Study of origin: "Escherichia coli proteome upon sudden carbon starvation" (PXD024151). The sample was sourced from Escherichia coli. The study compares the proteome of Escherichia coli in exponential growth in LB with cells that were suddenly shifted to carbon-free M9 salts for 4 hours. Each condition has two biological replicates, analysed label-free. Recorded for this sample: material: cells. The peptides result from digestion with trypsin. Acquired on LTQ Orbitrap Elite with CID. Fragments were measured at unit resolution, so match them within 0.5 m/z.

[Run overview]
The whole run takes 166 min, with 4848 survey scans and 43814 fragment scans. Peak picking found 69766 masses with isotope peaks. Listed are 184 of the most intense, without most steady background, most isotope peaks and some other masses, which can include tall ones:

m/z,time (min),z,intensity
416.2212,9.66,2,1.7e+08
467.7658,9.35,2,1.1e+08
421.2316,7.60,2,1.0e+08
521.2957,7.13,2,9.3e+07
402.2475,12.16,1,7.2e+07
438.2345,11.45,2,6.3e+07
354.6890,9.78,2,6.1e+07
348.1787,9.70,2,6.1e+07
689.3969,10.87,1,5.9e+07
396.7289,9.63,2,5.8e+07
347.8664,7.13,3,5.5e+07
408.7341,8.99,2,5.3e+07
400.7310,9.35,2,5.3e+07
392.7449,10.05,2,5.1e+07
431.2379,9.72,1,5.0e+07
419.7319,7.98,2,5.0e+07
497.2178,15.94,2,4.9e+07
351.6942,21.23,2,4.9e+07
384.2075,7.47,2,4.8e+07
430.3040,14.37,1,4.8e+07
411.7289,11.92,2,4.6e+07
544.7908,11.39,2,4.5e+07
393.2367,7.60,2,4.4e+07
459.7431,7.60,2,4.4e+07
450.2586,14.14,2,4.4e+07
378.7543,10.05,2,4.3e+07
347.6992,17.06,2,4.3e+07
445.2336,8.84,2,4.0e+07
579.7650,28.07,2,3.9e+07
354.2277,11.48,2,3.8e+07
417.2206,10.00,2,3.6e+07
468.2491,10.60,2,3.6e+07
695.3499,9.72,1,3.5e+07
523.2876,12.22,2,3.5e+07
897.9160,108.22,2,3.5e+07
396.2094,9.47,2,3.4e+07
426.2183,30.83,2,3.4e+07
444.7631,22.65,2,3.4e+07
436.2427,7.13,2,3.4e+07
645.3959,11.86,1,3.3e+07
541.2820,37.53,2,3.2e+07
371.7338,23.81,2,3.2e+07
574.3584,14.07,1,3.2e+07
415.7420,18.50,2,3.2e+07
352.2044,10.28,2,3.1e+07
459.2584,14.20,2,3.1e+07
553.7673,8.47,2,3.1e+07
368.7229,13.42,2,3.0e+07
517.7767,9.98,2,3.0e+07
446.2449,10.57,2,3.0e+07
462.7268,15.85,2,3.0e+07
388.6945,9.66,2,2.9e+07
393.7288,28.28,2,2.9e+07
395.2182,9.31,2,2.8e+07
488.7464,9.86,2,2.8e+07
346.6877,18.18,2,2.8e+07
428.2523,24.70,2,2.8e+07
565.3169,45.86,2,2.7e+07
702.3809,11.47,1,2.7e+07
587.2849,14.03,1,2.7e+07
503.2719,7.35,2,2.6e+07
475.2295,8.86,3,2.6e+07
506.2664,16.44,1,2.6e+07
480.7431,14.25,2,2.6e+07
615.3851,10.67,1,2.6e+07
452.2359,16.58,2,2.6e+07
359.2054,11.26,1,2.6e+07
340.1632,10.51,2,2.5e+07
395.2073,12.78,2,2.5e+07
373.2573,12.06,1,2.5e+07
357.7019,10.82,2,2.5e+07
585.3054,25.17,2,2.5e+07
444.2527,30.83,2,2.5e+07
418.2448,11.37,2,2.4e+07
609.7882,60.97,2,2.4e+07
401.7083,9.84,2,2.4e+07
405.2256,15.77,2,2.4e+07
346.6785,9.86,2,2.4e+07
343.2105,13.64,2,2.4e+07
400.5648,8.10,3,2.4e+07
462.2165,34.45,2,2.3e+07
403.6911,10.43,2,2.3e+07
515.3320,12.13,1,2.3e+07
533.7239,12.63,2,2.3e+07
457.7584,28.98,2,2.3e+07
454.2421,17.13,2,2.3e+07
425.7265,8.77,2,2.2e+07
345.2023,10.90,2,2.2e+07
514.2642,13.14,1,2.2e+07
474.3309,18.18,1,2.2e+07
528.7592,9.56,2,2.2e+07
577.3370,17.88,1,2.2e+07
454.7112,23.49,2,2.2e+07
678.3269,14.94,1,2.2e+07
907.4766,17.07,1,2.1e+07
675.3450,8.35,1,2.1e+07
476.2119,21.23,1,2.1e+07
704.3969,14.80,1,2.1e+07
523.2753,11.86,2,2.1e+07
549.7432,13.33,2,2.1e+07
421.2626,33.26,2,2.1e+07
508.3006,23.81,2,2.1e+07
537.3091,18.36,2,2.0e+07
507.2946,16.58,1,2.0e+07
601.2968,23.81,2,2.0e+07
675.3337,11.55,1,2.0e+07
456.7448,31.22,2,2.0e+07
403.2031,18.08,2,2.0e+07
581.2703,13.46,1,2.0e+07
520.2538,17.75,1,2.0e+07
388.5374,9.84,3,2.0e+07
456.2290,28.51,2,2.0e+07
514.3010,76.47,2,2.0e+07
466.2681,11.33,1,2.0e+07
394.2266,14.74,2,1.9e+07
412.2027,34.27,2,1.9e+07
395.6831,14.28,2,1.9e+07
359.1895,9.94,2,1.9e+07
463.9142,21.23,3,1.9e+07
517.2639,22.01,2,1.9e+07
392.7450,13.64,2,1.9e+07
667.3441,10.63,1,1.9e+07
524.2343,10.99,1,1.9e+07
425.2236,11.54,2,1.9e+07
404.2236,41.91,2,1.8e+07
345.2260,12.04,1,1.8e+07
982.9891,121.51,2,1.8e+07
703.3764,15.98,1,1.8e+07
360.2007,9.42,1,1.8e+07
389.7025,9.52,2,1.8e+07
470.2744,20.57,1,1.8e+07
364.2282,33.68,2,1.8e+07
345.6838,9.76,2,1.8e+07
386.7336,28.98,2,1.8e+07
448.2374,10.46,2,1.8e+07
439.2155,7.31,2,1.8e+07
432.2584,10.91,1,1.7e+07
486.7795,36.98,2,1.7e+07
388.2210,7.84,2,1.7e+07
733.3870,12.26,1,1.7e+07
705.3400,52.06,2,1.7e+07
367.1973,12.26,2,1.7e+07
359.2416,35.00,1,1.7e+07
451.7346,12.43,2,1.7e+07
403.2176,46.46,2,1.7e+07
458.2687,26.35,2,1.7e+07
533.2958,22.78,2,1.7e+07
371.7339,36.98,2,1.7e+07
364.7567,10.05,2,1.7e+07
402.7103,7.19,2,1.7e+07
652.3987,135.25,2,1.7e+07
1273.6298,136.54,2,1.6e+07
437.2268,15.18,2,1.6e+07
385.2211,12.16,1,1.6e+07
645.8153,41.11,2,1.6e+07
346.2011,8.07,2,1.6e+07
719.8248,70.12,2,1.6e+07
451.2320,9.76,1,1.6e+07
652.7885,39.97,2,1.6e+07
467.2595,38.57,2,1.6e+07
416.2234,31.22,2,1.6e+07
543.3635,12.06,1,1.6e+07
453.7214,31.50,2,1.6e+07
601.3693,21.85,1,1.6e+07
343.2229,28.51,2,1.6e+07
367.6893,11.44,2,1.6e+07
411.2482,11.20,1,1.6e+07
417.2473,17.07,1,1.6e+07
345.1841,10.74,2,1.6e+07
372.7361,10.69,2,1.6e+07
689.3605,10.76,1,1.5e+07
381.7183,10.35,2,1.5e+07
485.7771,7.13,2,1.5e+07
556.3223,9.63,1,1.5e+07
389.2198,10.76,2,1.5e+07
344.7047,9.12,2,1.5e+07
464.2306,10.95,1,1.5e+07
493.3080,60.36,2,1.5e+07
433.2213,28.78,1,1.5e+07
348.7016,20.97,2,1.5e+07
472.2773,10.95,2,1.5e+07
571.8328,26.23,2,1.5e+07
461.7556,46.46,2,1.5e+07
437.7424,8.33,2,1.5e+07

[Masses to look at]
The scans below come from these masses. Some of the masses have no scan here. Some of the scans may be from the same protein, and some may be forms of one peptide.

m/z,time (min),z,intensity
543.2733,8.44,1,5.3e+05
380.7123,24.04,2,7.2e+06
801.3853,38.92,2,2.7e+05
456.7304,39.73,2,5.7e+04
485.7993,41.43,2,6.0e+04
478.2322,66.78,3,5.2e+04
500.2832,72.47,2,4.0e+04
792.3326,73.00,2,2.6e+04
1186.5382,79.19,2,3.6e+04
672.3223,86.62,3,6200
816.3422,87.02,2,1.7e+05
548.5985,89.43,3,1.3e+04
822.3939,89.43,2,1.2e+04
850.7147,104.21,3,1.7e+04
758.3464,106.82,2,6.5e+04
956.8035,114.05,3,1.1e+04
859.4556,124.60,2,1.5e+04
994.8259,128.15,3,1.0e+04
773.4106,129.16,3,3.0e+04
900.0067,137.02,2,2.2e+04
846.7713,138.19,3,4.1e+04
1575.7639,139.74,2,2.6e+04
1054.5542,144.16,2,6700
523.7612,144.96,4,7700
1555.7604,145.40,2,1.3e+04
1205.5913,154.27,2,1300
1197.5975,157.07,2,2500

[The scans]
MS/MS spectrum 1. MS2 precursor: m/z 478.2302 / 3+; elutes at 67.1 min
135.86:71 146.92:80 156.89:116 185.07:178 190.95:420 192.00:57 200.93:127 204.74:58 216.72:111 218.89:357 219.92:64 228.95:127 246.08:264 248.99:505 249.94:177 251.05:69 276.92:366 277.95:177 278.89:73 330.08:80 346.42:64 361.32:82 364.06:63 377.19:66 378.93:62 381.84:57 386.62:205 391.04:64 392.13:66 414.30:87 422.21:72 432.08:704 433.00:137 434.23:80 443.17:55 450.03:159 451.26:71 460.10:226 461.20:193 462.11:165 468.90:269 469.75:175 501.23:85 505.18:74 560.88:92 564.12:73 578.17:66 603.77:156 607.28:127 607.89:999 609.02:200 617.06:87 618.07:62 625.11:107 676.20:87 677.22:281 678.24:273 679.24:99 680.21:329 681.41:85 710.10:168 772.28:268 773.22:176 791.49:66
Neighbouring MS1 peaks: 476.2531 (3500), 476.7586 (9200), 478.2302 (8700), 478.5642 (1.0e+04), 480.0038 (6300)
Candidate: AFYDKYNVPC[+57.0215]R
Probability: 99%
Other candidates: none
From: Lipid-A-disaccharide synthase (lpxB, Q8X8X7)
Interpreted peaks:
y3: 432.08
y3++: 216.72
y7++: 468.90
y9++: 607.89
b2: 218.89
b5: 625.11
b8++: 501.23
a2: 190.95
y3 iso1: 433.00

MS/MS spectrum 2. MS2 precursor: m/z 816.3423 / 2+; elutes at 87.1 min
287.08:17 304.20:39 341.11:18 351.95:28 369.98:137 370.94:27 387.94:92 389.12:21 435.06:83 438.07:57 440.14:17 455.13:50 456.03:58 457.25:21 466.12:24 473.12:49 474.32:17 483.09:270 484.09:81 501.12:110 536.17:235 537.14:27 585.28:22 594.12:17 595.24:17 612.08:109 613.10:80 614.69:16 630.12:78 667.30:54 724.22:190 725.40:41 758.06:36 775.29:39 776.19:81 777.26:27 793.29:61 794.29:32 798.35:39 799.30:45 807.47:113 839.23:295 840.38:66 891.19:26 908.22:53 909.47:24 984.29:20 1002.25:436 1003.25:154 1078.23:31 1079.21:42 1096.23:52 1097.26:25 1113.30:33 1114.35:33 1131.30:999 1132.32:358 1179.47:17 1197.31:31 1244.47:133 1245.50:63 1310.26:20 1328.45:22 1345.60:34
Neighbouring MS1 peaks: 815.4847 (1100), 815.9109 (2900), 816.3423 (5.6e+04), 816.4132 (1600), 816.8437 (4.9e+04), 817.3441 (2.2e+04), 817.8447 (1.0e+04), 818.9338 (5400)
Candidate: DGNTIEYDGMTMER
Probability: 99%
Other candidates: none
From: Uncharacterized lipoprotein YedD (yedD, P31063)
Interpreted peaks:
y2: 304.20
y3: 435.06
y4: 536.17
y5: 667.30
y6: 724.22
y7: 839.23
y8: 1002.25
y9: 1131.30
y10: 1244.47
y11: 1345.60
b4: 387.94
b5: 501.12
b6: 630.12
b7: 793.29
b8: 908.22
b10: 1096.23
b11: 1197.31
y8-H2O: 984.29
y9-H2O: 1113.30
b4-H2O: 369.98
b5-H2O: 483.09
b6-H2O: 612.08
b7-H2O: 775.29
b7-NH3: 776.19
b8-NH3: 891.19
b10-H2O: 1078.23
b10-NH3: 1079.21
a5: 473.12
prec-H2O++: 807.47
b4 iso1: 389.12
y4 iso1: 537.14
y6 iso1: 725.40
b7-NH3 iso1: 777.26
b7 iso1: 794.29
y7 iso1: 840.38
y8 iso1: 1003.25
b10 iso1: 1097.26
y9 iso1: 1132.32
y10 iso1: 1245.50

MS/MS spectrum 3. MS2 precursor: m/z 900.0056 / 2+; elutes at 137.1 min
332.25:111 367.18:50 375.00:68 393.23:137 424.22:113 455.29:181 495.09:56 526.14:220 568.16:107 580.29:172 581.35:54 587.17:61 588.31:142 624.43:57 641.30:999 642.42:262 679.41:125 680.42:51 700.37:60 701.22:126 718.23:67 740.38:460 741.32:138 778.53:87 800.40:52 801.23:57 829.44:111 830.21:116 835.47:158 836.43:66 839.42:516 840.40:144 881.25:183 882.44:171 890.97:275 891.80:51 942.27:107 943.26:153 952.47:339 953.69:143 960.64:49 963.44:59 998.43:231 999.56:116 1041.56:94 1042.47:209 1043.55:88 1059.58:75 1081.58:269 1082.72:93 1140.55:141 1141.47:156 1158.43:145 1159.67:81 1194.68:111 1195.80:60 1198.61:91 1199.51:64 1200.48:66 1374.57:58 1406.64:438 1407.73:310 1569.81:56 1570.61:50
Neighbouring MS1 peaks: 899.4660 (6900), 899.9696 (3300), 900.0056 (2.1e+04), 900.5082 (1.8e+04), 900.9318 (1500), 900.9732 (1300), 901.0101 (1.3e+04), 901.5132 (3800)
Candidate: QTYPDLEIVVPLVNAK
Probability: 99%
Other candidates: none
From: Lipid-A-disaccharide synthase (lpxB, Q8X8X7)
Interpreted peaks:
y3: 332.25
y6: 641.30
y7: 740.38
y8: 839.42
y9: 952.47
y10: 1081.58
y11: 1194.68
y13: 1406.64
y14: 1569.81
b3: 393.23
b6: 718.23
b9: 1059.58
b10: 1158.43
y5-H2O: 526.14
b3-H2O: 375.00
b5-H2O: 587.17
b6-H2O: 700.37
b6-NH3: 701.22
b7-NH3: 830.21
b8-H2O: 942.27
b8-NH3: 943.26
b9-NH3: 1042.47
b10-H2O: 1140.55
b10-NH3: 1141.47
prec-H2O++: 890.97
y6 iso1: 642.42
y7 iso1: 741.32
y8 iso1: 840.40
b9-NH3 iso1: 1043.55
y10 iso1: 1082.72
y11 iso1: 1195.80
y13 iso1: 1407.73
y14 iso1: 1570.61

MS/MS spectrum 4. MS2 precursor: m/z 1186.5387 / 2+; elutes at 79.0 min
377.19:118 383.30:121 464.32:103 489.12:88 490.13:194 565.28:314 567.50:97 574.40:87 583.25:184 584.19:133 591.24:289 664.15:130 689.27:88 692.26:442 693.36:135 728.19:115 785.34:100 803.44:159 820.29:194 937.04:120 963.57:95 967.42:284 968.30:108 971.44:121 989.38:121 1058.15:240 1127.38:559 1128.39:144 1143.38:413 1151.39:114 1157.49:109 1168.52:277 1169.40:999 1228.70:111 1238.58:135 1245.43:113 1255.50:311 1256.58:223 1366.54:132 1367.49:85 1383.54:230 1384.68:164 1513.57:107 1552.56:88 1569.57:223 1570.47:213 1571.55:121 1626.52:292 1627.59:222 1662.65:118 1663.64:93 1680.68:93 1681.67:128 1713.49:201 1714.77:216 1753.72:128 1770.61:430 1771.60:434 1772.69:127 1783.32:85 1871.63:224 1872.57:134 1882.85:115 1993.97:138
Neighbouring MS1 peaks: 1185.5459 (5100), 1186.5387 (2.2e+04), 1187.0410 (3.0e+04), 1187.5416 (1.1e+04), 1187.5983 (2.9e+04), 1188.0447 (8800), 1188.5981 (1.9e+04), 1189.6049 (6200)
Candidate: SGIGWTGSGGEQQC[+57.0215]FQTTGAQSK
Probability: 99%
Other candidates: none
From: Maltoporin (lamB, P02943)
Interpreted peaks:
y5: 490.13
y6: 591.24
y7: 692.26
y8: 820.29
y9: 967.42
y10: 1127.38
y11: 1255.50
y12: 1383.54
y14: 1569.57
y15: 1626.52
y16: 1713.49
y17: 1770.61
y18: 1871.63
y22++: 1143.38
b11: 989.38
b13: 1245.43
b15: 1552.56
b16: 1680.68
y12-NH3: 1366.54
b8-H2O: 728.19
b16-H2O: 1662.65
y14++ or b9-H2O: 785.34
y17-NH3 or a17: 1753.72
y7 iso1: 693.36
y9 iso1: 968.30
y10 iso1: 1128.39
y11 iso1: 1256.58
y12-NH3 iso1: 1367.49
y12 iso1: 1384.68
y14 iso1: 1570.47
y15 iso1: 1627.59
b16-H2O iso1: 1663.64
y17 iso1: 1771.60
y18 iso1: 1872.57

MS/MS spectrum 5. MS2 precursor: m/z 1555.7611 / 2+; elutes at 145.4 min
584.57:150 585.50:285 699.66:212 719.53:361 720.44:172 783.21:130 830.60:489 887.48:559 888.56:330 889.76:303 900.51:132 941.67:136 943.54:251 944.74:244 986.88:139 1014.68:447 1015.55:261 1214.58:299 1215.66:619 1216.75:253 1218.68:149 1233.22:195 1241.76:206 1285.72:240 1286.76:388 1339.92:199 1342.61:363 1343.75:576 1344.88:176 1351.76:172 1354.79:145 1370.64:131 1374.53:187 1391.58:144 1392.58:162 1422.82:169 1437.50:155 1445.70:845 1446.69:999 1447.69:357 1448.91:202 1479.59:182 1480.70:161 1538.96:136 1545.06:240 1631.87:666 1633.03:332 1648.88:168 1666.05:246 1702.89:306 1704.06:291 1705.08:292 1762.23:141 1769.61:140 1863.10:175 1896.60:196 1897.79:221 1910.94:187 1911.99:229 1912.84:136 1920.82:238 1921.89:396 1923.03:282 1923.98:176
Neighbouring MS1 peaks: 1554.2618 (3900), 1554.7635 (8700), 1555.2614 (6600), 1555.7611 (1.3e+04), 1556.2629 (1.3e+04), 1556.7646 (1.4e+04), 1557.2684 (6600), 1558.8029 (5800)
Candidate: VVSEITESNGSSSMASVCGASLALMDAGVPIK
Probability: 90%
Other candidates: none
From: Polyribonucleotide nucleotidyltransferase (pnp, Q8X9M3)
Interpreted peaks:
y6: 584.57
y7: 699.66
y8: 830.60
y9: 943.54
y10: 1014.68
y12: 1214.58
y13: 1285.72
y14: 1342.61
y15: 1445.70
y16: 1545.06
y17: 1631.87
y18: 1702.89
y20: 1920.82
y26++: 1241.76
b15: 1479.59
b14-NH3: 1391.58
b17-NH3: 1648.88
y10 iso1: 1015.55
b15 iso1: 1480.70
y17 iso1: 1633.03
y18 iso1: 1704.06

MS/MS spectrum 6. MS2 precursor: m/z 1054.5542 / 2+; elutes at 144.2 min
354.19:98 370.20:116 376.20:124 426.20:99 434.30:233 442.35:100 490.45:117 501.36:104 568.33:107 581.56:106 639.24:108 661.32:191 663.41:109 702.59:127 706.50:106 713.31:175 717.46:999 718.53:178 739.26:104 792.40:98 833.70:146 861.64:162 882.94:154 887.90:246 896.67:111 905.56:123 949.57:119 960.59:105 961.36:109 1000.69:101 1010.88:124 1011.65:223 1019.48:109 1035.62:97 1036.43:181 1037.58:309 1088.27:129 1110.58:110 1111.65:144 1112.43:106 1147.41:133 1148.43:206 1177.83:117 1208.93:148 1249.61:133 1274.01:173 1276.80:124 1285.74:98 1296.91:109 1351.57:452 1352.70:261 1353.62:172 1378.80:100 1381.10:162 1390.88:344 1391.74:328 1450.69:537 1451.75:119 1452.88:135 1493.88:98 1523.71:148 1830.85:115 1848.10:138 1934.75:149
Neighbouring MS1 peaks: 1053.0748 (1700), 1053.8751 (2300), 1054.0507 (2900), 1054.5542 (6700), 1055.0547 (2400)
Candidate: SFVPLIVGFGC[+57.0215]NVPSVMGAR isolated at M+1
Probability: 90%
Other candidates: none
From: Fe(2+) transporter FeoB (feoB, P33650)
Interpreted peaks:
y4: 434.30
y7: 717.46
y11: 1147.41
y13: 1351.57
y14: 1450.69
y19++: 1010.88
b9: 960.59
b11: 1177.83
b13: 1390.88
y7 iso1: 718.53
y13 iso1: 1352.70
b13 iso1: 1391.74
y14 iso1: 1451.75

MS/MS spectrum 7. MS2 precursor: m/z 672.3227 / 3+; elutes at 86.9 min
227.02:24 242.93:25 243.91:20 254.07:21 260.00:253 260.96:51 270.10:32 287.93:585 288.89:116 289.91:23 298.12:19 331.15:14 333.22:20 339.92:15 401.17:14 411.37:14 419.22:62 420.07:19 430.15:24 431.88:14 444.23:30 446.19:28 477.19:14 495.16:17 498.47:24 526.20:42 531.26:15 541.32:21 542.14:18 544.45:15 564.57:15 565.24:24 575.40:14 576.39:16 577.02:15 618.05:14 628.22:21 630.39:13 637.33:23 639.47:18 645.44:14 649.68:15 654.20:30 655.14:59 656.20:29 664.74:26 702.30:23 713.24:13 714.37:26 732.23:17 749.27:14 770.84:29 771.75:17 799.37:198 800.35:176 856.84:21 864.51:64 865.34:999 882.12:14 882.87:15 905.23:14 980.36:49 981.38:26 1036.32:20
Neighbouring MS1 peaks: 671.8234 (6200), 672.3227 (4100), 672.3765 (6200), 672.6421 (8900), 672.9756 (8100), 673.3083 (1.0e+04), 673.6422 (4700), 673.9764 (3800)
Candidate: ETGMTPSQWRHLNSQKD
Probability: 90%
Other candidates: none
From: HTH-type transcriptional activator RhaR (rhaR, Q8X7B3)
Interpreted peaks:
y13++: 799.37
y14++: 864.51
b3: 287.93
b4: 419.22
b3-H2O: 270.10
a3: 260.00
b4 iso1: 420.07

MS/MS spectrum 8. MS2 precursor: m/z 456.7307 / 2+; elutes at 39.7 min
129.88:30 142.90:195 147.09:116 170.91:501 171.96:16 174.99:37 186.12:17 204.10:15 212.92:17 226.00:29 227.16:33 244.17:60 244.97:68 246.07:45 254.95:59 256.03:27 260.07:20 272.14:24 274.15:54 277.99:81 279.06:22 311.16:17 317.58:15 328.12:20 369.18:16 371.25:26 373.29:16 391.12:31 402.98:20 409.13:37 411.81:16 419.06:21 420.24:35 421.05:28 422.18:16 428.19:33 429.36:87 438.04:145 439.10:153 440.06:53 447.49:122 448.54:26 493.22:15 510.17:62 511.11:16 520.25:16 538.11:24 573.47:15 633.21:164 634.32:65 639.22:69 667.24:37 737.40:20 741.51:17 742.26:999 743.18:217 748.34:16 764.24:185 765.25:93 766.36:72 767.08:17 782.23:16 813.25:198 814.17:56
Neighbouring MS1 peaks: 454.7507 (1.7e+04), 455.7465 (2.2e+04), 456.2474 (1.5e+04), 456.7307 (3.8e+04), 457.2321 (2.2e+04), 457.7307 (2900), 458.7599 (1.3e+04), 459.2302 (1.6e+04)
Candidate: VACETYVK
Probability: 99%
Other candidates: none
From: S-adenosylmethionine synthase (metK, P0A819)
Interpreted peaks:
y1: 147.09
y3: 409.13
y4: 510.17
y6: 742.26
y7: 813.25
b2: 170.91
b3: 274.15
b4: 402.98
b6: 667.24
y3-H2O: 391.12
a2: 142.90
prec-H2O++: 447.49
y4 iso1: 511.11
y6 iso1: 743.18
y7 iso1: 814.17

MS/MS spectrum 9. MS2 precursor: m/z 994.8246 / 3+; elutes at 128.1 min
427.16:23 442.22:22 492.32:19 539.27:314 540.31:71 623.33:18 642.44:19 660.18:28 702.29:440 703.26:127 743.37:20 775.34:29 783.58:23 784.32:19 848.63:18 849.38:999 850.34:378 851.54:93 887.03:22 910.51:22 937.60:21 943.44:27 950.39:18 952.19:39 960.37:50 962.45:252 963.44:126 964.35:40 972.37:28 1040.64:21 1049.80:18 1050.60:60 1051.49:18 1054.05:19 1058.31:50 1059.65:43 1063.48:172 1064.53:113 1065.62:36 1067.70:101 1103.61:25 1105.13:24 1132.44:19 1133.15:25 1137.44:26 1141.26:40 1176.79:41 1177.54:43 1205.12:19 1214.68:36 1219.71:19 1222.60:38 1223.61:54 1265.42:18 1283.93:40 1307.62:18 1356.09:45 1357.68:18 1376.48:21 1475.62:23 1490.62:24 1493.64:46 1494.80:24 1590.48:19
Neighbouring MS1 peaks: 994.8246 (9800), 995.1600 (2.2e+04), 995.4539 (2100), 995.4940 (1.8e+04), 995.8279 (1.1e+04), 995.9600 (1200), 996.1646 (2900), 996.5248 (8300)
Candidate: SQLTDDDSQFKNNPSELTIFYPAVPR
Probability: 99%
Other candidates: none
From: Putative glycosyltransferase WbbK (wbbK, P37751)
Interpreted peaks:
y4: 442.22
y5: 539.27
y6: 702.29
y7: 849.38
y8: 962.45
y9: 1063.48
b6: 660.18
b7: 775.34
b10: 1137.44
b13: 1493.64
b17++: 960.37
b19++: 1067.70
b21++: 1222.60
b24++: 1356.09
b9-H2O: 972.37
b13-H2O: 1475.62
y5 iso1: 540.31
y6 iso1: 703.26
y7 iso1: 850.34
y8 iso1: 963.44
y9 iso1: 1064.53
b13 iso1: 1494.80

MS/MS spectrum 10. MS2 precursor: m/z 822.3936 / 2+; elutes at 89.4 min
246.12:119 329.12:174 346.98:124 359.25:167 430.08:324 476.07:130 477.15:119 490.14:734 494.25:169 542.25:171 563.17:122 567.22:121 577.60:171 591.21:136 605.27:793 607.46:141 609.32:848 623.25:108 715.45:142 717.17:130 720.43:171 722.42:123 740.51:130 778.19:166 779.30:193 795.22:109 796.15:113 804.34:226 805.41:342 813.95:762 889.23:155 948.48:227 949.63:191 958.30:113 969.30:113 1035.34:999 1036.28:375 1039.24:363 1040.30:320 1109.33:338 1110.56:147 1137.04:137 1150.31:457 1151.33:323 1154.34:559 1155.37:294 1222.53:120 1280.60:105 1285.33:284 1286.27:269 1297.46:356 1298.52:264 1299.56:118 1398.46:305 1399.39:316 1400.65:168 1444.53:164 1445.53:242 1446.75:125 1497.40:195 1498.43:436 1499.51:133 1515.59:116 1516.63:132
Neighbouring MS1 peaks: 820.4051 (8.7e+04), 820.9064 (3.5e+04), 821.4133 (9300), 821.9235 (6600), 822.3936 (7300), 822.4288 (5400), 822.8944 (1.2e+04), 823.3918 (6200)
Candidate: KAFFDSNNDDMLVK
Probability: 99%
Other candidates: none
From: Putative glycosyltransferase WbbK (wbbK, P37751)
Interpreted peaks:
y2: 246.12
y3: 359.25
y4: 490.14
y5: 605.27
y6: 720.43
y8: 948.48
y9: 1035.34
y10: 1150.31
y11: 1297.46
y12: 1444.53
y13: 1515.59
b3: 346.98
b4: 494.25
b5: 609.32
b9: 1039.24
b10: 1154.34
b11: 1285.33
b12: 1398.46
b13: 1497.40
b3-H2O: 329.12
b4-H2O: 476.07
b5-H2O: 591.21
y9 iso1: 1036.28
y10 iso1: 1151.33
b10 iso1: 1155.37
b11 iso1: 1286.27
y11 iso1: 1298.52
b12 iso1: 1399.39
y13 iso1: 1516.63

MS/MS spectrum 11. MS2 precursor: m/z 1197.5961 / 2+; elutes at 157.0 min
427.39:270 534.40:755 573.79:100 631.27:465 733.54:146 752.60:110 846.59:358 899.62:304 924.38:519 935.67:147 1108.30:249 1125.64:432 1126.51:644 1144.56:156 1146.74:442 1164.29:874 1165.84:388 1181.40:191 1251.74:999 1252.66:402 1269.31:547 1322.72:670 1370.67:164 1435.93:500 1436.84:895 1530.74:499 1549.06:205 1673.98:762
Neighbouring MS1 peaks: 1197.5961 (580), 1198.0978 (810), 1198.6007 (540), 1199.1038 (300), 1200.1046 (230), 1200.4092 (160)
Candidate: EAMVASDAALLASGTAALEC[+57.0215]MLAK
Probability: 90%
Other candidates: none
From: Lipid-A-disaccharide synthase (lpxB, Q8X8X7)
Interpreted peaks:
y8: 935.67
y12: 1251.74
y13: 1322.72
y14: 1435.93
y15: 1549.06
b9: 846.59
b17: 1530.74
y6-H2O: 733.54
b12-H2O: 1125.64
b15-H2O: 1370.67
y12 iso1: 1252.66

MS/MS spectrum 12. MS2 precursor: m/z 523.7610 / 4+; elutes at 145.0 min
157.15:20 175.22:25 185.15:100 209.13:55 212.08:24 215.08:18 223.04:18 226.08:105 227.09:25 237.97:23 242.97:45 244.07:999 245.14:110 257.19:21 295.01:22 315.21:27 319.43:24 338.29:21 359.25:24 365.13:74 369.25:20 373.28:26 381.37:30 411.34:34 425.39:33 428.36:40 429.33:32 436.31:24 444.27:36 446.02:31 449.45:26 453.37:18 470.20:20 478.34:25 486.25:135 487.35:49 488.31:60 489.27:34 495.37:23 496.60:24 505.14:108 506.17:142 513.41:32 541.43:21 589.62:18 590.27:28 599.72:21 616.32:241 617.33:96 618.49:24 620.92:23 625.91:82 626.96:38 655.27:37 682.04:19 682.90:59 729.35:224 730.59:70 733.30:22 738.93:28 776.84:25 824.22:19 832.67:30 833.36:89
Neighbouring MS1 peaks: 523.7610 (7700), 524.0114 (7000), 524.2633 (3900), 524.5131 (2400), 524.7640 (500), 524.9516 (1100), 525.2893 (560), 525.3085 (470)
Candidate: IADQISDAVLDAILEQDPK + a calcium ion in place of two protons (+37.947 Da) (site open)
Probability: 90%
Other candidates: none
From: S-adenosylmethionine synthase (metK, P0A819)
Interpreted peaks:
y2: 244.07
y3: 359.25
y5: 616.32
y6: 729.35
y15++: 833.36
b2: 185.15
b4: 428.36
b5: 541.43
b12++: 625.91
y2-H2O: 226.08
y5 iso1: 617.33

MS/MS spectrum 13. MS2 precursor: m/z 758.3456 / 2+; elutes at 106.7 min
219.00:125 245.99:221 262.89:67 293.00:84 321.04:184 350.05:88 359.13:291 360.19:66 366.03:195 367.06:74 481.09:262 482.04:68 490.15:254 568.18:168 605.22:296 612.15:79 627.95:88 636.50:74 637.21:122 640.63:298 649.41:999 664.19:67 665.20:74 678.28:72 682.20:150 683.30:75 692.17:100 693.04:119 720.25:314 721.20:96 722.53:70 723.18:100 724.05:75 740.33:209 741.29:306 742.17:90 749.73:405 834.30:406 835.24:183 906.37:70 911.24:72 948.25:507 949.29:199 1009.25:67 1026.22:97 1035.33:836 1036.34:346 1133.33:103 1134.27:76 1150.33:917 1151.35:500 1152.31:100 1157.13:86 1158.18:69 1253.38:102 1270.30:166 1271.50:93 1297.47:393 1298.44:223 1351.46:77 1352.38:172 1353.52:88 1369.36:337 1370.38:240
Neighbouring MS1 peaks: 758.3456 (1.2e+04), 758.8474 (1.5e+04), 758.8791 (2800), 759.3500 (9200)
Relative to scan 10, the neutral mass is about 128.10 Da lighter. The peaks in common include that scan's y3, y4, y5, y6, y8, y9, y10 and y11. Shifted by that mass: that scan's b3 to 219.00 (b2 here), b4 to 366.03 (b3 here), b5 to 481.09 (b4 here), b9 to 911.24 (b8 here), b10 to 1026.22 (b9 here).
Candidate: AFFDSNNDDMLVK
Probability: 99%
Other candidates: none
From: Putative glycosyltransferase WbbK (wbbK, P37751)
Interpreted peaks:
y2: 245.99
y3: 359.13
y4: 490.15
y5: 605.22
y6: 720.25
y7: 834.30
y8: 948.25
y9: 1035.33
y10: 1150.33
y11: 1297.47
y11++: 649.41
y12++: 723.18
b2: 219.00
b3: 366.03
b4: 481.09
b5: 568.18
b6: 682.20
b8: 911.24
b9: 1026.22
b10: 1157.13
b11: 1270.30
b12: 1369.36
y10-NH3: 1133.33
b6-H2O: 664.19
b6-NH3: 665.20
b9-NH3: 1009.25
b11-NH3: 1253.38
b12-H2O: 1351.46
b12-NH3: 1352.38
y3 iso1: 360.19
b4 iso1: 482.04
b6 iso1: 683.30
y6 iso1: 721.20
y7 iso1: 835.24
y8 iso1: 949.29
y9 iso1: 1036.34
y10-NH3 iso1: 1134.27
y10 iso1: 1151.35
b10 iso1: 1158.18
b11 iso1: 1271.50
y11 iso1: 1298.44
b12-NH3 iso1: 1353.52
b12 iso1: 1370.38

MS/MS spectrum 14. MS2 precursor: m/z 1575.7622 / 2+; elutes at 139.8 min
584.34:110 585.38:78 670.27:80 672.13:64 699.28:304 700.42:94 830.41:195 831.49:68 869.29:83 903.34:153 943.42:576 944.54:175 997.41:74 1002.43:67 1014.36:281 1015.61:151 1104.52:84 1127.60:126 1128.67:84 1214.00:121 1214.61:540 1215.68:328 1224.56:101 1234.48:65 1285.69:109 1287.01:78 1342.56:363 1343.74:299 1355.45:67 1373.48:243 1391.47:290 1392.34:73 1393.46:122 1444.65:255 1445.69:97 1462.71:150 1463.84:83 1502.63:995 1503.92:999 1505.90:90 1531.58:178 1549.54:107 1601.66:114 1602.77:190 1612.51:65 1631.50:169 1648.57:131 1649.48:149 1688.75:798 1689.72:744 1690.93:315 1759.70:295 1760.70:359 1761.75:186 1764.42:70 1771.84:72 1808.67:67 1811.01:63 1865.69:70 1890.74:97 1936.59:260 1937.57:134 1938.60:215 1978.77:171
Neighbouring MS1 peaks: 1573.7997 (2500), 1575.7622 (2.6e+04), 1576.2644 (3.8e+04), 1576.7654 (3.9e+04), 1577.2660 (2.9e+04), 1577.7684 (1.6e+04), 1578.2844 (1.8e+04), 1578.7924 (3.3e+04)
Candidate: VVSEITESN[-17.0265]GSSSMASVC[+57.0215]GASLALMDAGVPIK
Probability: 30%
Other candidates: none
From: Polyribonucleotide nucleotidyltransferase (pnp, Q8X9M3), if the peptide is right
Interpreted peaks:
y6: 584.34
y7: 699.28
y8: 830.41
y9: 943.42
y10: 1014.36
y11: 1127.60
y12: 1214.61
y13: 1285.69
y14: 1342.56
y15: 1502.63
y16: 1601.66
y17: 1688.75
y18: 1759.70
y19: 1890.74
b14: 1391.47
b15: 1462.71
b16: 1549.54
b17: 1648.57
b18: 1808.67
b19: 1865.69
b20: 1936.59
y10-NH3: 997.41
b14-H2O: 1373.48
b15-H2O: 1444.65
b16-H2O: 1531.58
b17-NH3: 1631.50
y7 iso1: 700.42
y8 iso1: 831.49
y9 iso1: 944.54
y11 iso1: 1128.67
y12 iso1: 1215.68
y14 iso1: 1343.74
b14 iso1: 1392.34
b15-H2O iso1: 1445.69
b15 iso1: 1463.84
b17 iso1: 1649.48
y17 iso1: 1689.72
y18 iso1: 1760.70
b20 iso1: 1937.57

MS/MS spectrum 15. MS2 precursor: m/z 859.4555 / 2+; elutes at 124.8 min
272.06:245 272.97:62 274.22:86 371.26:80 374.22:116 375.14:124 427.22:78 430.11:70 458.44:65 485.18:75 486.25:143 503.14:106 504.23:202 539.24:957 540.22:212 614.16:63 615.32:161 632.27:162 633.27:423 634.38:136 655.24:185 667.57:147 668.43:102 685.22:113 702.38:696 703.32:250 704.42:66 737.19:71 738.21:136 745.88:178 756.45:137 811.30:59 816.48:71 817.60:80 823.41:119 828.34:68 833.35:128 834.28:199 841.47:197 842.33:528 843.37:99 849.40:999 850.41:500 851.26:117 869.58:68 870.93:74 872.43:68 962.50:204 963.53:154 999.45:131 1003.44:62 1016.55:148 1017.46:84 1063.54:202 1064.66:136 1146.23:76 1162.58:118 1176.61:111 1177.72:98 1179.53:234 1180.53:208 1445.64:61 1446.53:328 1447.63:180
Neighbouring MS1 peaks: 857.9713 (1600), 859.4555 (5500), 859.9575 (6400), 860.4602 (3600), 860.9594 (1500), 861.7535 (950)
Relative to scan 9, the neutral mass is about 1264.56 Da lighter. Shared peaks include that scan's y5, y6, y7, y8 and y9.
Candidate: NNPSELTIFYPAVPR
Probability: 99%
Other candidates: none
From: Putative glycosyltransferase WbbK (wbbK, P37751)
Interpreted peaks:
y2: 272.06
y3: 371.26
y5: 539.24
y6: 702.38
y7: 849.40
y8: 962.50
y9: 1063.54
y10: 1176.61
y13++: 745.88
b6: 655.24
b7: 756.45
b9: 1016.55
b10: 1179.53
b13: 1446.53
y6-NH3: 685.22
b7-H2O: 738.21
b9-NH3: 999.45
b10-NH3: 1162.58
y5 iso1: 540.22
y6 iso1: 703.32
y8 iso1: 963.53
b9 iso1: 1017.46
y9 iso1: 1064.66
y10 iso1: 1177.72
b10 iso1: 1180.53
b13 iso1: 1447.63

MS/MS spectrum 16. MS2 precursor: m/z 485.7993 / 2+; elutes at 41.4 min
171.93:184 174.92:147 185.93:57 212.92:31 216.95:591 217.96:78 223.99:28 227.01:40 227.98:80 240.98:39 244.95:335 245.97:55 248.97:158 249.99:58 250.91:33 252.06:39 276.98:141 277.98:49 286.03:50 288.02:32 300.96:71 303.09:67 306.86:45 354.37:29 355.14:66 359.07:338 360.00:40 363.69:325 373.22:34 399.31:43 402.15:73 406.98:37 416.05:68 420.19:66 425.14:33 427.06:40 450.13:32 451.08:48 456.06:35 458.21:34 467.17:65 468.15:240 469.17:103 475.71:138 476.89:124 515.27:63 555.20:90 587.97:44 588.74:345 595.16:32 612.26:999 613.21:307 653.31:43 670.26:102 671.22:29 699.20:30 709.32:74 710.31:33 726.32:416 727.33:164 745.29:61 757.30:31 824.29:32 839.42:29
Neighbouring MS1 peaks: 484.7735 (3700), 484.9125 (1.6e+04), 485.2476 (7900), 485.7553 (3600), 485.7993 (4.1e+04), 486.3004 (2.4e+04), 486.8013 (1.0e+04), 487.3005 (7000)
Candidate: MLNPIVRK
Probability: 99%
Other candidates: none
From: Polyribonucleotide nucleotidyltransferase (pnp, Q8X9M3)
Interpreted peaks:
y2: 303.09
y3: 402.15
y4: 515.27
y5: 612.26
y6: 726.32
y6++: 363.69
y7: 839.42
b2: 244.95
b3: 359.07
b4: 456.06
b7: 824.29
y2-NH3: 286.03
y6-NH3: 709.32
b2-H2O: 227.01
a2: 216.95
b3 iso1: 360.00
y5 iso1: 613.21
y6-NH3 iso1: 710.31
y6 iso1: 727.33

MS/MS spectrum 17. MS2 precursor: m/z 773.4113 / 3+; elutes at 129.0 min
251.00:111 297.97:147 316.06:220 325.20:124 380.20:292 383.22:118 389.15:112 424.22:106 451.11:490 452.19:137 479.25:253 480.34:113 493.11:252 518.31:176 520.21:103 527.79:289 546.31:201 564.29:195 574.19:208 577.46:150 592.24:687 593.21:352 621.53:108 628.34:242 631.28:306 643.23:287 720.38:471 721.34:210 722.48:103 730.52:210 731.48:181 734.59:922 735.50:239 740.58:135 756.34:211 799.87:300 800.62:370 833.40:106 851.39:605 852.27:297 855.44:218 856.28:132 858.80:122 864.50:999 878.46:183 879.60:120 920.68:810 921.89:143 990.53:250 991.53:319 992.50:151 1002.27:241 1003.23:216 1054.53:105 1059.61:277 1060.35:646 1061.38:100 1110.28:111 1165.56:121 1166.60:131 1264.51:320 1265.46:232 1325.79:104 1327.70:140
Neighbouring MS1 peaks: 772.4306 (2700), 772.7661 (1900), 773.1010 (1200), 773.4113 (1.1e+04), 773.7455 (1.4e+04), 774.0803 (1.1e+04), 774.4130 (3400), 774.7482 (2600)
Candidate: VTDYLQMGQEVPVKVLEVDR
Probability: 99%
Other candidates: none
From: Polyribonucleotide nucleotidyltransferase (pnp, Q8X9M3)
Interpreted peaks:
y3: 389.15
y4: 518.31
y5: 631.28
y6: 730.52
y9: 1054.53
y10++: 577.46
y13++: 734.59
y14++: 799.87
y16++: 920.68
y17++: 1002.27
y18++: 1059.61
y19++: 1110.28
y19+++: 740.58
b3: 316.06
b5: 592.24
b6: 720.38
b7: 851.39
b10: 1165.56
b11: 1264.51
b7-H2O: 833.40
a5: 564.29
b4 or y8++: 479.25
y9++ or y14-H2O+++: 527.79
b10-H2O++ or b5-H2O: 574.19
b5 iso1: 593.21
b6 iso1: 721.34
b7 iso1: 852.27
b11 iso1: 1265.46

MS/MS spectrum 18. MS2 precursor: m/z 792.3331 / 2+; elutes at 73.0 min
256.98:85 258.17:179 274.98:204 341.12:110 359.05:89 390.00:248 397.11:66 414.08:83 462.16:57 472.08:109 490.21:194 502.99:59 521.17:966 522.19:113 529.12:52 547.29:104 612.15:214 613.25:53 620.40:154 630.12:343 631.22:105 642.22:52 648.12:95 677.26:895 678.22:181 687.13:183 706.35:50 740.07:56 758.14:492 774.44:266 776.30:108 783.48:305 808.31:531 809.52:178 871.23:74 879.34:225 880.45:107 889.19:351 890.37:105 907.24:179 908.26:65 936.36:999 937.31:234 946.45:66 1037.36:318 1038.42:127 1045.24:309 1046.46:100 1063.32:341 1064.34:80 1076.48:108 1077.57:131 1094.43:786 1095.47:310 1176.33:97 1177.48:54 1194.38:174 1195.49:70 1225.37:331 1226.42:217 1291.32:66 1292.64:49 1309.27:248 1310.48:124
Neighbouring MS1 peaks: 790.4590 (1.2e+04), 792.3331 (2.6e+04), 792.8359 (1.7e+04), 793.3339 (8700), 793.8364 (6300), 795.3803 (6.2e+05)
Candidate: GDGEMGTGAMGVMDQK
Probability: 99%
Other candidates: none
From: Fe(2+) transporter FeoB (feoB, P33650)
Interpreted peaks:
y2: 274.98
y3: 390.00
y4: 521.17
y6: 677.26
y7: 808.31
y8: 879.34
y9: 936.36
y10: 1037.36
y11: 1094.43
y12: 1225.37
y14++: 706.35
b4: 359.05
b5: 490.21
b7: 648.12
b9: 776.30
b10: 907.24
b12: 1063.32
b13: 1194.38
b14: 1309.27
y2-NH3: 258.17
y11-H2O: 1076.48
b4-H2O: 341.12
b5-H2O: 472.08
b6-H2O: 529.12
b7-H2O: 630.12
b8-H2O: 687.13
b9-H2O: 758.14
b10-H2O: 889.19
b11-H2O: 946.45
b12-H2O: 1045.24
b13-H2O: 1176.33
b14-H2O: 1291.32
a5: 462.16
prec-H2O++: 783.48
y4 iso1: 522.19
b7-H2O iso1: 631.22
y6 iso1: 678.22
y8 iso1: 880.45
b10-H2O iso1: 890.37
b10 iso1: 908.26
y9 iso1: 937.31
y10 iso1: 1038.42
b12 iso1: 1064.34
y11 iso1: 1095.47
b13-H2O iso1: 1177.48
b13 iso1: 1195.49
y12 iso1: 1226.42

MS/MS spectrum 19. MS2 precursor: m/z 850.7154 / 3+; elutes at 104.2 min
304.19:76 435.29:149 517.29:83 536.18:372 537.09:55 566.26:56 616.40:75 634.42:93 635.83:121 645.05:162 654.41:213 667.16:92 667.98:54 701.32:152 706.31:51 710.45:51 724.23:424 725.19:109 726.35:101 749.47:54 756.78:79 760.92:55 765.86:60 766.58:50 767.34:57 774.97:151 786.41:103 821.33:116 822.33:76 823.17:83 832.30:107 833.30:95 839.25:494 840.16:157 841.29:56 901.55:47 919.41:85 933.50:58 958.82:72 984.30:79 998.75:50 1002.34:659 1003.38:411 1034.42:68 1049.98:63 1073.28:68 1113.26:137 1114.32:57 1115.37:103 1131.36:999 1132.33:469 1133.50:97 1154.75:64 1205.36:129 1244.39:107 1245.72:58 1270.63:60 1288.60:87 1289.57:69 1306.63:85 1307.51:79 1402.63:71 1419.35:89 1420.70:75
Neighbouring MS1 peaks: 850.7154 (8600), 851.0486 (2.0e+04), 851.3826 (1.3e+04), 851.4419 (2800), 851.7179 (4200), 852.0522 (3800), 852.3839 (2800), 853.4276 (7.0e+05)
Against scan 2, this peptide measures about 918.45 Da heavier. Shared peaks include scan 2's y3, y4, y5, y6, y7, y8, y9 and y10. Moved by the same mass: scan 2's b4 to 1306.63 (b11 here).
Candidate: ELYEVERDGNTIEYDGMTMER
Probability: 99%
Other candidates: none
From: Uncharacterized lipoprotein YedD (yedD, P31063)
Interpreted peaks:
y2: 304.19
y3: 435.29
y4: 536.18
y5: 667.16
y6: 724.23
y7: 839.25
y8: 1002.34
y9: 1131.36
y9++: 566.26
y10: 1244.39
y16++: 958.82
b7: 919.41
b8: 1034.42
b10: 1205.36
b11: 1306.63
b12++: 710.45
b13++: 774.97
y6-H2O: 706.31
y7-H2O: 821.33
y8-H2O: 984.30
y9-H2O: 1113.26
b11-H2O: 1288.60
b12-NH3: 1402.63
b12-H2O++: 701.32
b13-H2O++: 765.86
b16-H2O++: 933.50
b19-NH3++ or b19-H2O++: 1115.37
y4 iso1: 537.09
y6 iso1: 725.19
y7 iso1: 840.16
y8 iso1: 1003.38
y9 iso1: 1132.33
b11-H2O iso1: 1289.57
b11 iso1: 1307.51

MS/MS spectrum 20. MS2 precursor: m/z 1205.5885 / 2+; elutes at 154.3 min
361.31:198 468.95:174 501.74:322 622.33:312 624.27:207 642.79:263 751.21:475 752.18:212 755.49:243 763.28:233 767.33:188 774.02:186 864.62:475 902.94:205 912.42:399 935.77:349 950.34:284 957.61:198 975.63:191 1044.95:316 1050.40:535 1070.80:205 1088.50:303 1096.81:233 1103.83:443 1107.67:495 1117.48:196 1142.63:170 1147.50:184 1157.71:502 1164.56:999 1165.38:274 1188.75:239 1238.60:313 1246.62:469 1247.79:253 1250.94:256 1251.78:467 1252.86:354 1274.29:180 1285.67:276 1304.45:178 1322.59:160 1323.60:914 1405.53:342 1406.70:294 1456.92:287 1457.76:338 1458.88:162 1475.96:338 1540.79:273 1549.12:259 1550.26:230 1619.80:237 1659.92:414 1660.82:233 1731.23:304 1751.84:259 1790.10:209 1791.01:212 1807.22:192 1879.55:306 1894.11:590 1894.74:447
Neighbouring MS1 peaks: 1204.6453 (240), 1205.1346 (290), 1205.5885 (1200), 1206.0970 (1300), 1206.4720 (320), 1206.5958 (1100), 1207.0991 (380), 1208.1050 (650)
Relative to scan 11, the neutral mass is about 15.98 Da heavier. Shared peaks include scan 11's y8, y12, y13 and y15.
Candidate: EAM[+15.9949]VASDAALLASGTAALEC[+57.0215]MLAK
Probability: 90%
Other candidates: none
From: Lipid-A-disaccharide synthase (lpxB, Q8X8X7)
Interpreted peaks:
y5: 622.33
y6: 751.21
y7: 864.62
y8: 935.77
y10: 1107.67
y11: 1164.56
y12: 1251.78
y13: 1322.59
y15: 1549.12
y16: 1619.80
b10: 975.63
b11: 1088.50
b13: 1246.62
b16: 1475.96
b18: 1659.92
y11-NH3: 1147.50
y22-H2O++: 1096.81
b10-H2O: 957.61
b11-H2O: 1070.80
b14-H2O: 1285.67
b16-H2O: 1457.76
a8: 763.28
y6 iso1: 752.18
y11 iso1: 1165.38
b13 iso1: 1247.79
y12 iso1: 1252.86
b16-H2O iso1: 1458.88
y15 iso1: 1550.26
b18 iso1: 1660.82

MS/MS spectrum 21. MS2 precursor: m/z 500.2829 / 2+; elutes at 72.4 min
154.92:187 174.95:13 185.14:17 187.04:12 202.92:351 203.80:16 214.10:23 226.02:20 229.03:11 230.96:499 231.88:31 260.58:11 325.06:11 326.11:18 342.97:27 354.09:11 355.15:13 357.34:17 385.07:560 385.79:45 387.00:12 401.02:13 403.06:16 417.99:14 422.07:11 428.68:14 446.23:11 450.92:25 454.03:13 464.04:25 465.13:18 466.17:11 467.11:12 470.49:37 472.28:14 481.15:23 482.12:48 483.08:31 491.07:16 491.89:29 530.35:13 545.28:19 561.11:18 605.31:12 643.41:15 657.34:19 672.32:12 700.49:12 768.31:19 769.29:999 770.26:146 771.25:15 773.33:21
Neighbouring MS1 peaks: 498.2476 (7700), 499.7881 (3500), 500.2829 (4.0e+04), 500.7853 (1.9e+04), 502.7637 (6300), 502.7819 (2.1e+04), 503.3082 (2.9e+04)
Candidate: VMPSDIPLK
Probability: 99%
Other candidates: none
From: Fe(2+) transporter FeoB (feoB, P33650)
Interpreted peaks:
y7: 769.29
y7++: 385.07
y8++: 450.92
b2: 230.96
a2: 202.92
y7 iso1: 770.26

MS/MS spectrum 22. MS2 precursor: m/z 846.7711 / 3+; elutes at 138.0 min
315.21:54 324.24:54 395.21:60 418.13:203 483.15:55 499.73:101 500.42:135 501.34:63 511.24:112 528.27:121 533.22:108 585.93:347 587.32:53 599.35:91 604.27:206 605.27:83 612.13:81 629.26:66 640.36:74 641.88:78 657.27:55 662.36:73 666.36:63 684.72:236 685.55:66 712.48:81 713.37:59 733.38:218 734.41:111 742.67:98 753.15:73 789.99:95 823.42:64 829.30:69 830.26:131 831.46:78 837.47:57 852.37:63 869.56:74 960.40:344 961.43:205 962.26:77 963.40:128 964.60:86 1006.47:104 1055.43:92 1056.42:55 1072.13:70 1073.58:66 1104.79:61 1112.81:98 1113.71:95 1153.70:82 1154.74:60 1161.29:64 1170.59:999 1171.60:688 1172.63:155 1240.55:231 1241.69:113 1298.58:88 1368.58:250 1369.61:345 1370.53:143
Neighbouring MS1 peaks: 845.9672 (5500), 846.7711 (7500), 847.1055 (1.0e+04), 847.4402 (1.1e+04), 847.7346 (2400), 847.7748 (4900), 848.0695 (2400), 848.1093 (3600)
Candidate: ANENVELVHYAQPLLNEADSLAK
Probability: 99%
Other candidates: none
From: Fe(2+) transporter FeoB (feoB, P33650)
Interpreted peaks:
y4: 418.13
y5: 533.22
y6: 604.27
y9: 960.40
y10: 1073.58
y11: 1170.59
y11++: 585.93
y12: 1298.58
y13: 1369.61
y20++: 1112.81
b3: 315.21
b5: 528.27
b6: 657.27
b9: 1006.47
b11: 1240.55
b12: 1368.58
b12++: 684.72
b14++: 789.99
b21++: 1161.29
y6-NH3: 587.32
y8-H2O: 829.30
y8-NH3: 830.26
b5-NH3: 511.24
b8-NH3: 852.37
b15-H2O++: 837.47
a6: 629.26
y7 or b13++: 733.38
y19++ or y10-H2O: 1055.43
y6 iso1: 605.27
y9 iso1: 961.43
y11 iso1: 1171.60
b11 iso1: 1241.69
y13 iso1: 1370.53

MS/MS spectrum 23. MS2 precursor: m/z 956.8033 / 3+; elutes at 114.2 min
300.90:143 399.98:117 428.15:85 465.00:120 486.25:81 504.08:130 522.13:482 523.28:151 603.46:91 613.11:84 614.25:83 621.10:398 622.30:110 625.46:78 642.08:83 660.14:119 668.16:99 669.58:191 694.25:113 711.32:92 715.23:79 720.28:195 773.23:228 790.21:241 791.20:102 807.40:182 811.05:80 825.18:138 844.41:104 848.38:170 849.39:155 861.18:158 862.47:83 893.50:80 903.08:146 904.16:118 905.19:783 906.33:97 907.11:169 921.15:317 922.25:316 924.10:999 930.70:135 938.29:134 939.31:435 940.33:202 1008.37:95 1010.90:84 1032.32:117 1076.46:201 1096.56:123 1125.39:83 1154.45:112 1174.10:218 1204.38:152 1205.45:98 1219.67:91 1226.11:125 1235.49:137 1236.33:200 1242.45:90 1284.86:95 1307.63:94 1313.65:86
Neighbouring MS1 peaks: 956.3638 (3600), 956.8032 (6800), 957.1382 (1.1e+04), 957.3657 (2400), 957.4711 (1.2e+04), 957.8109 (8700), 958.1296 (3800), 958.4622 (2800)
Candidate: DGQVYNIAFENGEKVQDLQVVGTC[+57.0215]GK
Probability: 99%
Other candidates: none
From: DNA topoisomerase 4 subunit B (parE, P20083)
Interpreted peaks:
y4: 465.00
y5: 522.13
y6: 621.10
y7: 720.28
y8: 848.38
y10: 1076.46
y11: 1204.38
y17++: 930.70
y20++: 1096.56
y22++: 1235.49
y23++: 1284.86
b3: 300.90
b4: 399.98
b7: 790.21
b8: 861.18
b9: 1008.37
b18++: 1010.90
b21++: 1174.10
y5-H2O: 504.08
y24-H2O+++: 893.50
b6-NH3: 660.14
b7-NH3: 773.23
y5 iso1: 523.28
b7 iso1: 791.20
y11 iso1: 1205.45

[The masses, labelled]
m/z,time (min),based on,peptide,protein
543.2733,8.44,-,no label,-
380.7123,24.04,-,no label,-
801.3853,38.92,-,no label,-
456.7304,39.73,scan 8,VACETYVK,metK
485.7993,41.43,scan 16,MLNPIVRK,pnp
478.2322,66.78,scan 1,AFYDKYNVPC[+57.0215]R,lpxB
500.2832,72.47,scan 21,VMPSDIPLK,feoB
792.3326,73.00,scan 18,GDGEMGTGAMGVMDQK,feoB
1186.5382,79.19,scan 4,SGIGWTGSGGEQQC[+57.0215]FQTTGAQSK,lamB
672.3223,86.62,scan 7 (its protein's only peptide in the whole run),ETGMTPSQWRHLNSQKD,rhaR (rests on one peptide)
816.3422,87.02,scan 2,DGNTIEYDGMTMER,yedD
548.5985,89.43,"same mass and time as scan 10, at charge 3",KAFFDSNNDDMLVK,wbbK
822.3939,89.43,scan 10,KAFFDSNNDDMLVK,wbbK
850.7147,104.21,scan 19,ELYEVERDGNTIEYDGMTMER,yedD
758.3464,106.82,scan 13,AFFDSNNDDMLVK,wbbK
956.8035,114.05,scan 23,DGQVYNIAFENGEKVQDLQVVGTC[+57.0215]GK,parE
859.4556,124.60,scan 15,NNPSELTIFYPAVPR,wbbK
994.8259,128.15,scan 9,SQLTDDDSQFKNNPSELTIFYPAVPR,wbbK
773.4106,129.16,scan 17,VTDYLQMGQEVPVKVLEVDR,pnp
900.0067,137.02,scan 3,QTYPDLEIVVPLVNAK,lpxB
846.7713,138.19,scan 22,ANENVELVHYAQPLLNEADSLAK,feoB
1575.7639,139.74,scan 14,VVSEITESN[-17.0265]GSSSMASVC[+57.0215]GASLALMDAGVPIK (only a guess),"pnp, if the peptide is right"
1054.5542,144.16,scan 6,SFVPLIVGFGC[+57.0215]NVPSVMGAR isolated at M+1,feoB
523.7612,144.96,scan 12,IADQISDAVLDAILEQDPK + a calcium ion in place of two protons (+37.947 Da) (site open),metK
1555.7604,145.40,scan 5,VVSEITESNGSSSMASVCGASLALMDAGVPIK,pnp
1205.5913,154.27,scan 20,EAM[+15.9949]VASDAALLASGTAALEC[+57.0215]MLAK,lpxB
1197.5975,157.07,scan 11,EAMVASDAALLASGTAALEC[+57.0215]MLAK,lpxB

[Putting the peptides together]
- Scans 1, 3, 11 and 20: 3 peptides of Lipid-A-disaccharide synthase (lpxB, Q8X8X7). These scans cover residues 152-162, 221-236 and 263-286 of its 382 residues.
- Scans 2 and 19: 2 peptides of Uncharacterized lipoprotein YedD (yedD, P31063). These scans cover residues 95-115 of its 137 residues.
- Scans 5, 16 and 17: 3 peptides of Polyribonucleotide nucleotidyltransferase (pnp, Q8X9M3). These scans cover residues 1-8, 427-458 and 662-681 of its 711 residues. Scan 14 may belong here too.
- Scans 6, 18, 21 and 22: 4 peptides of Fe(2+) transporter FeoB (feoB, P33650). These scans cover residues 168-199, 393-412 and 642-657 of its 773 residues.
- Scans 8 and 12: 2 peptides of S-adenosylmethionine synthase (metK, P0A819). These scans cover residues 19-37 and 40-47 of its 384 residues.
- Scans 9, 10, 13 and 15: 4 peptides of Putative glycosyltransferase WbbK (wbbK, P37751). These scans cover residues 183-208 and 318-331 of its 372 residues.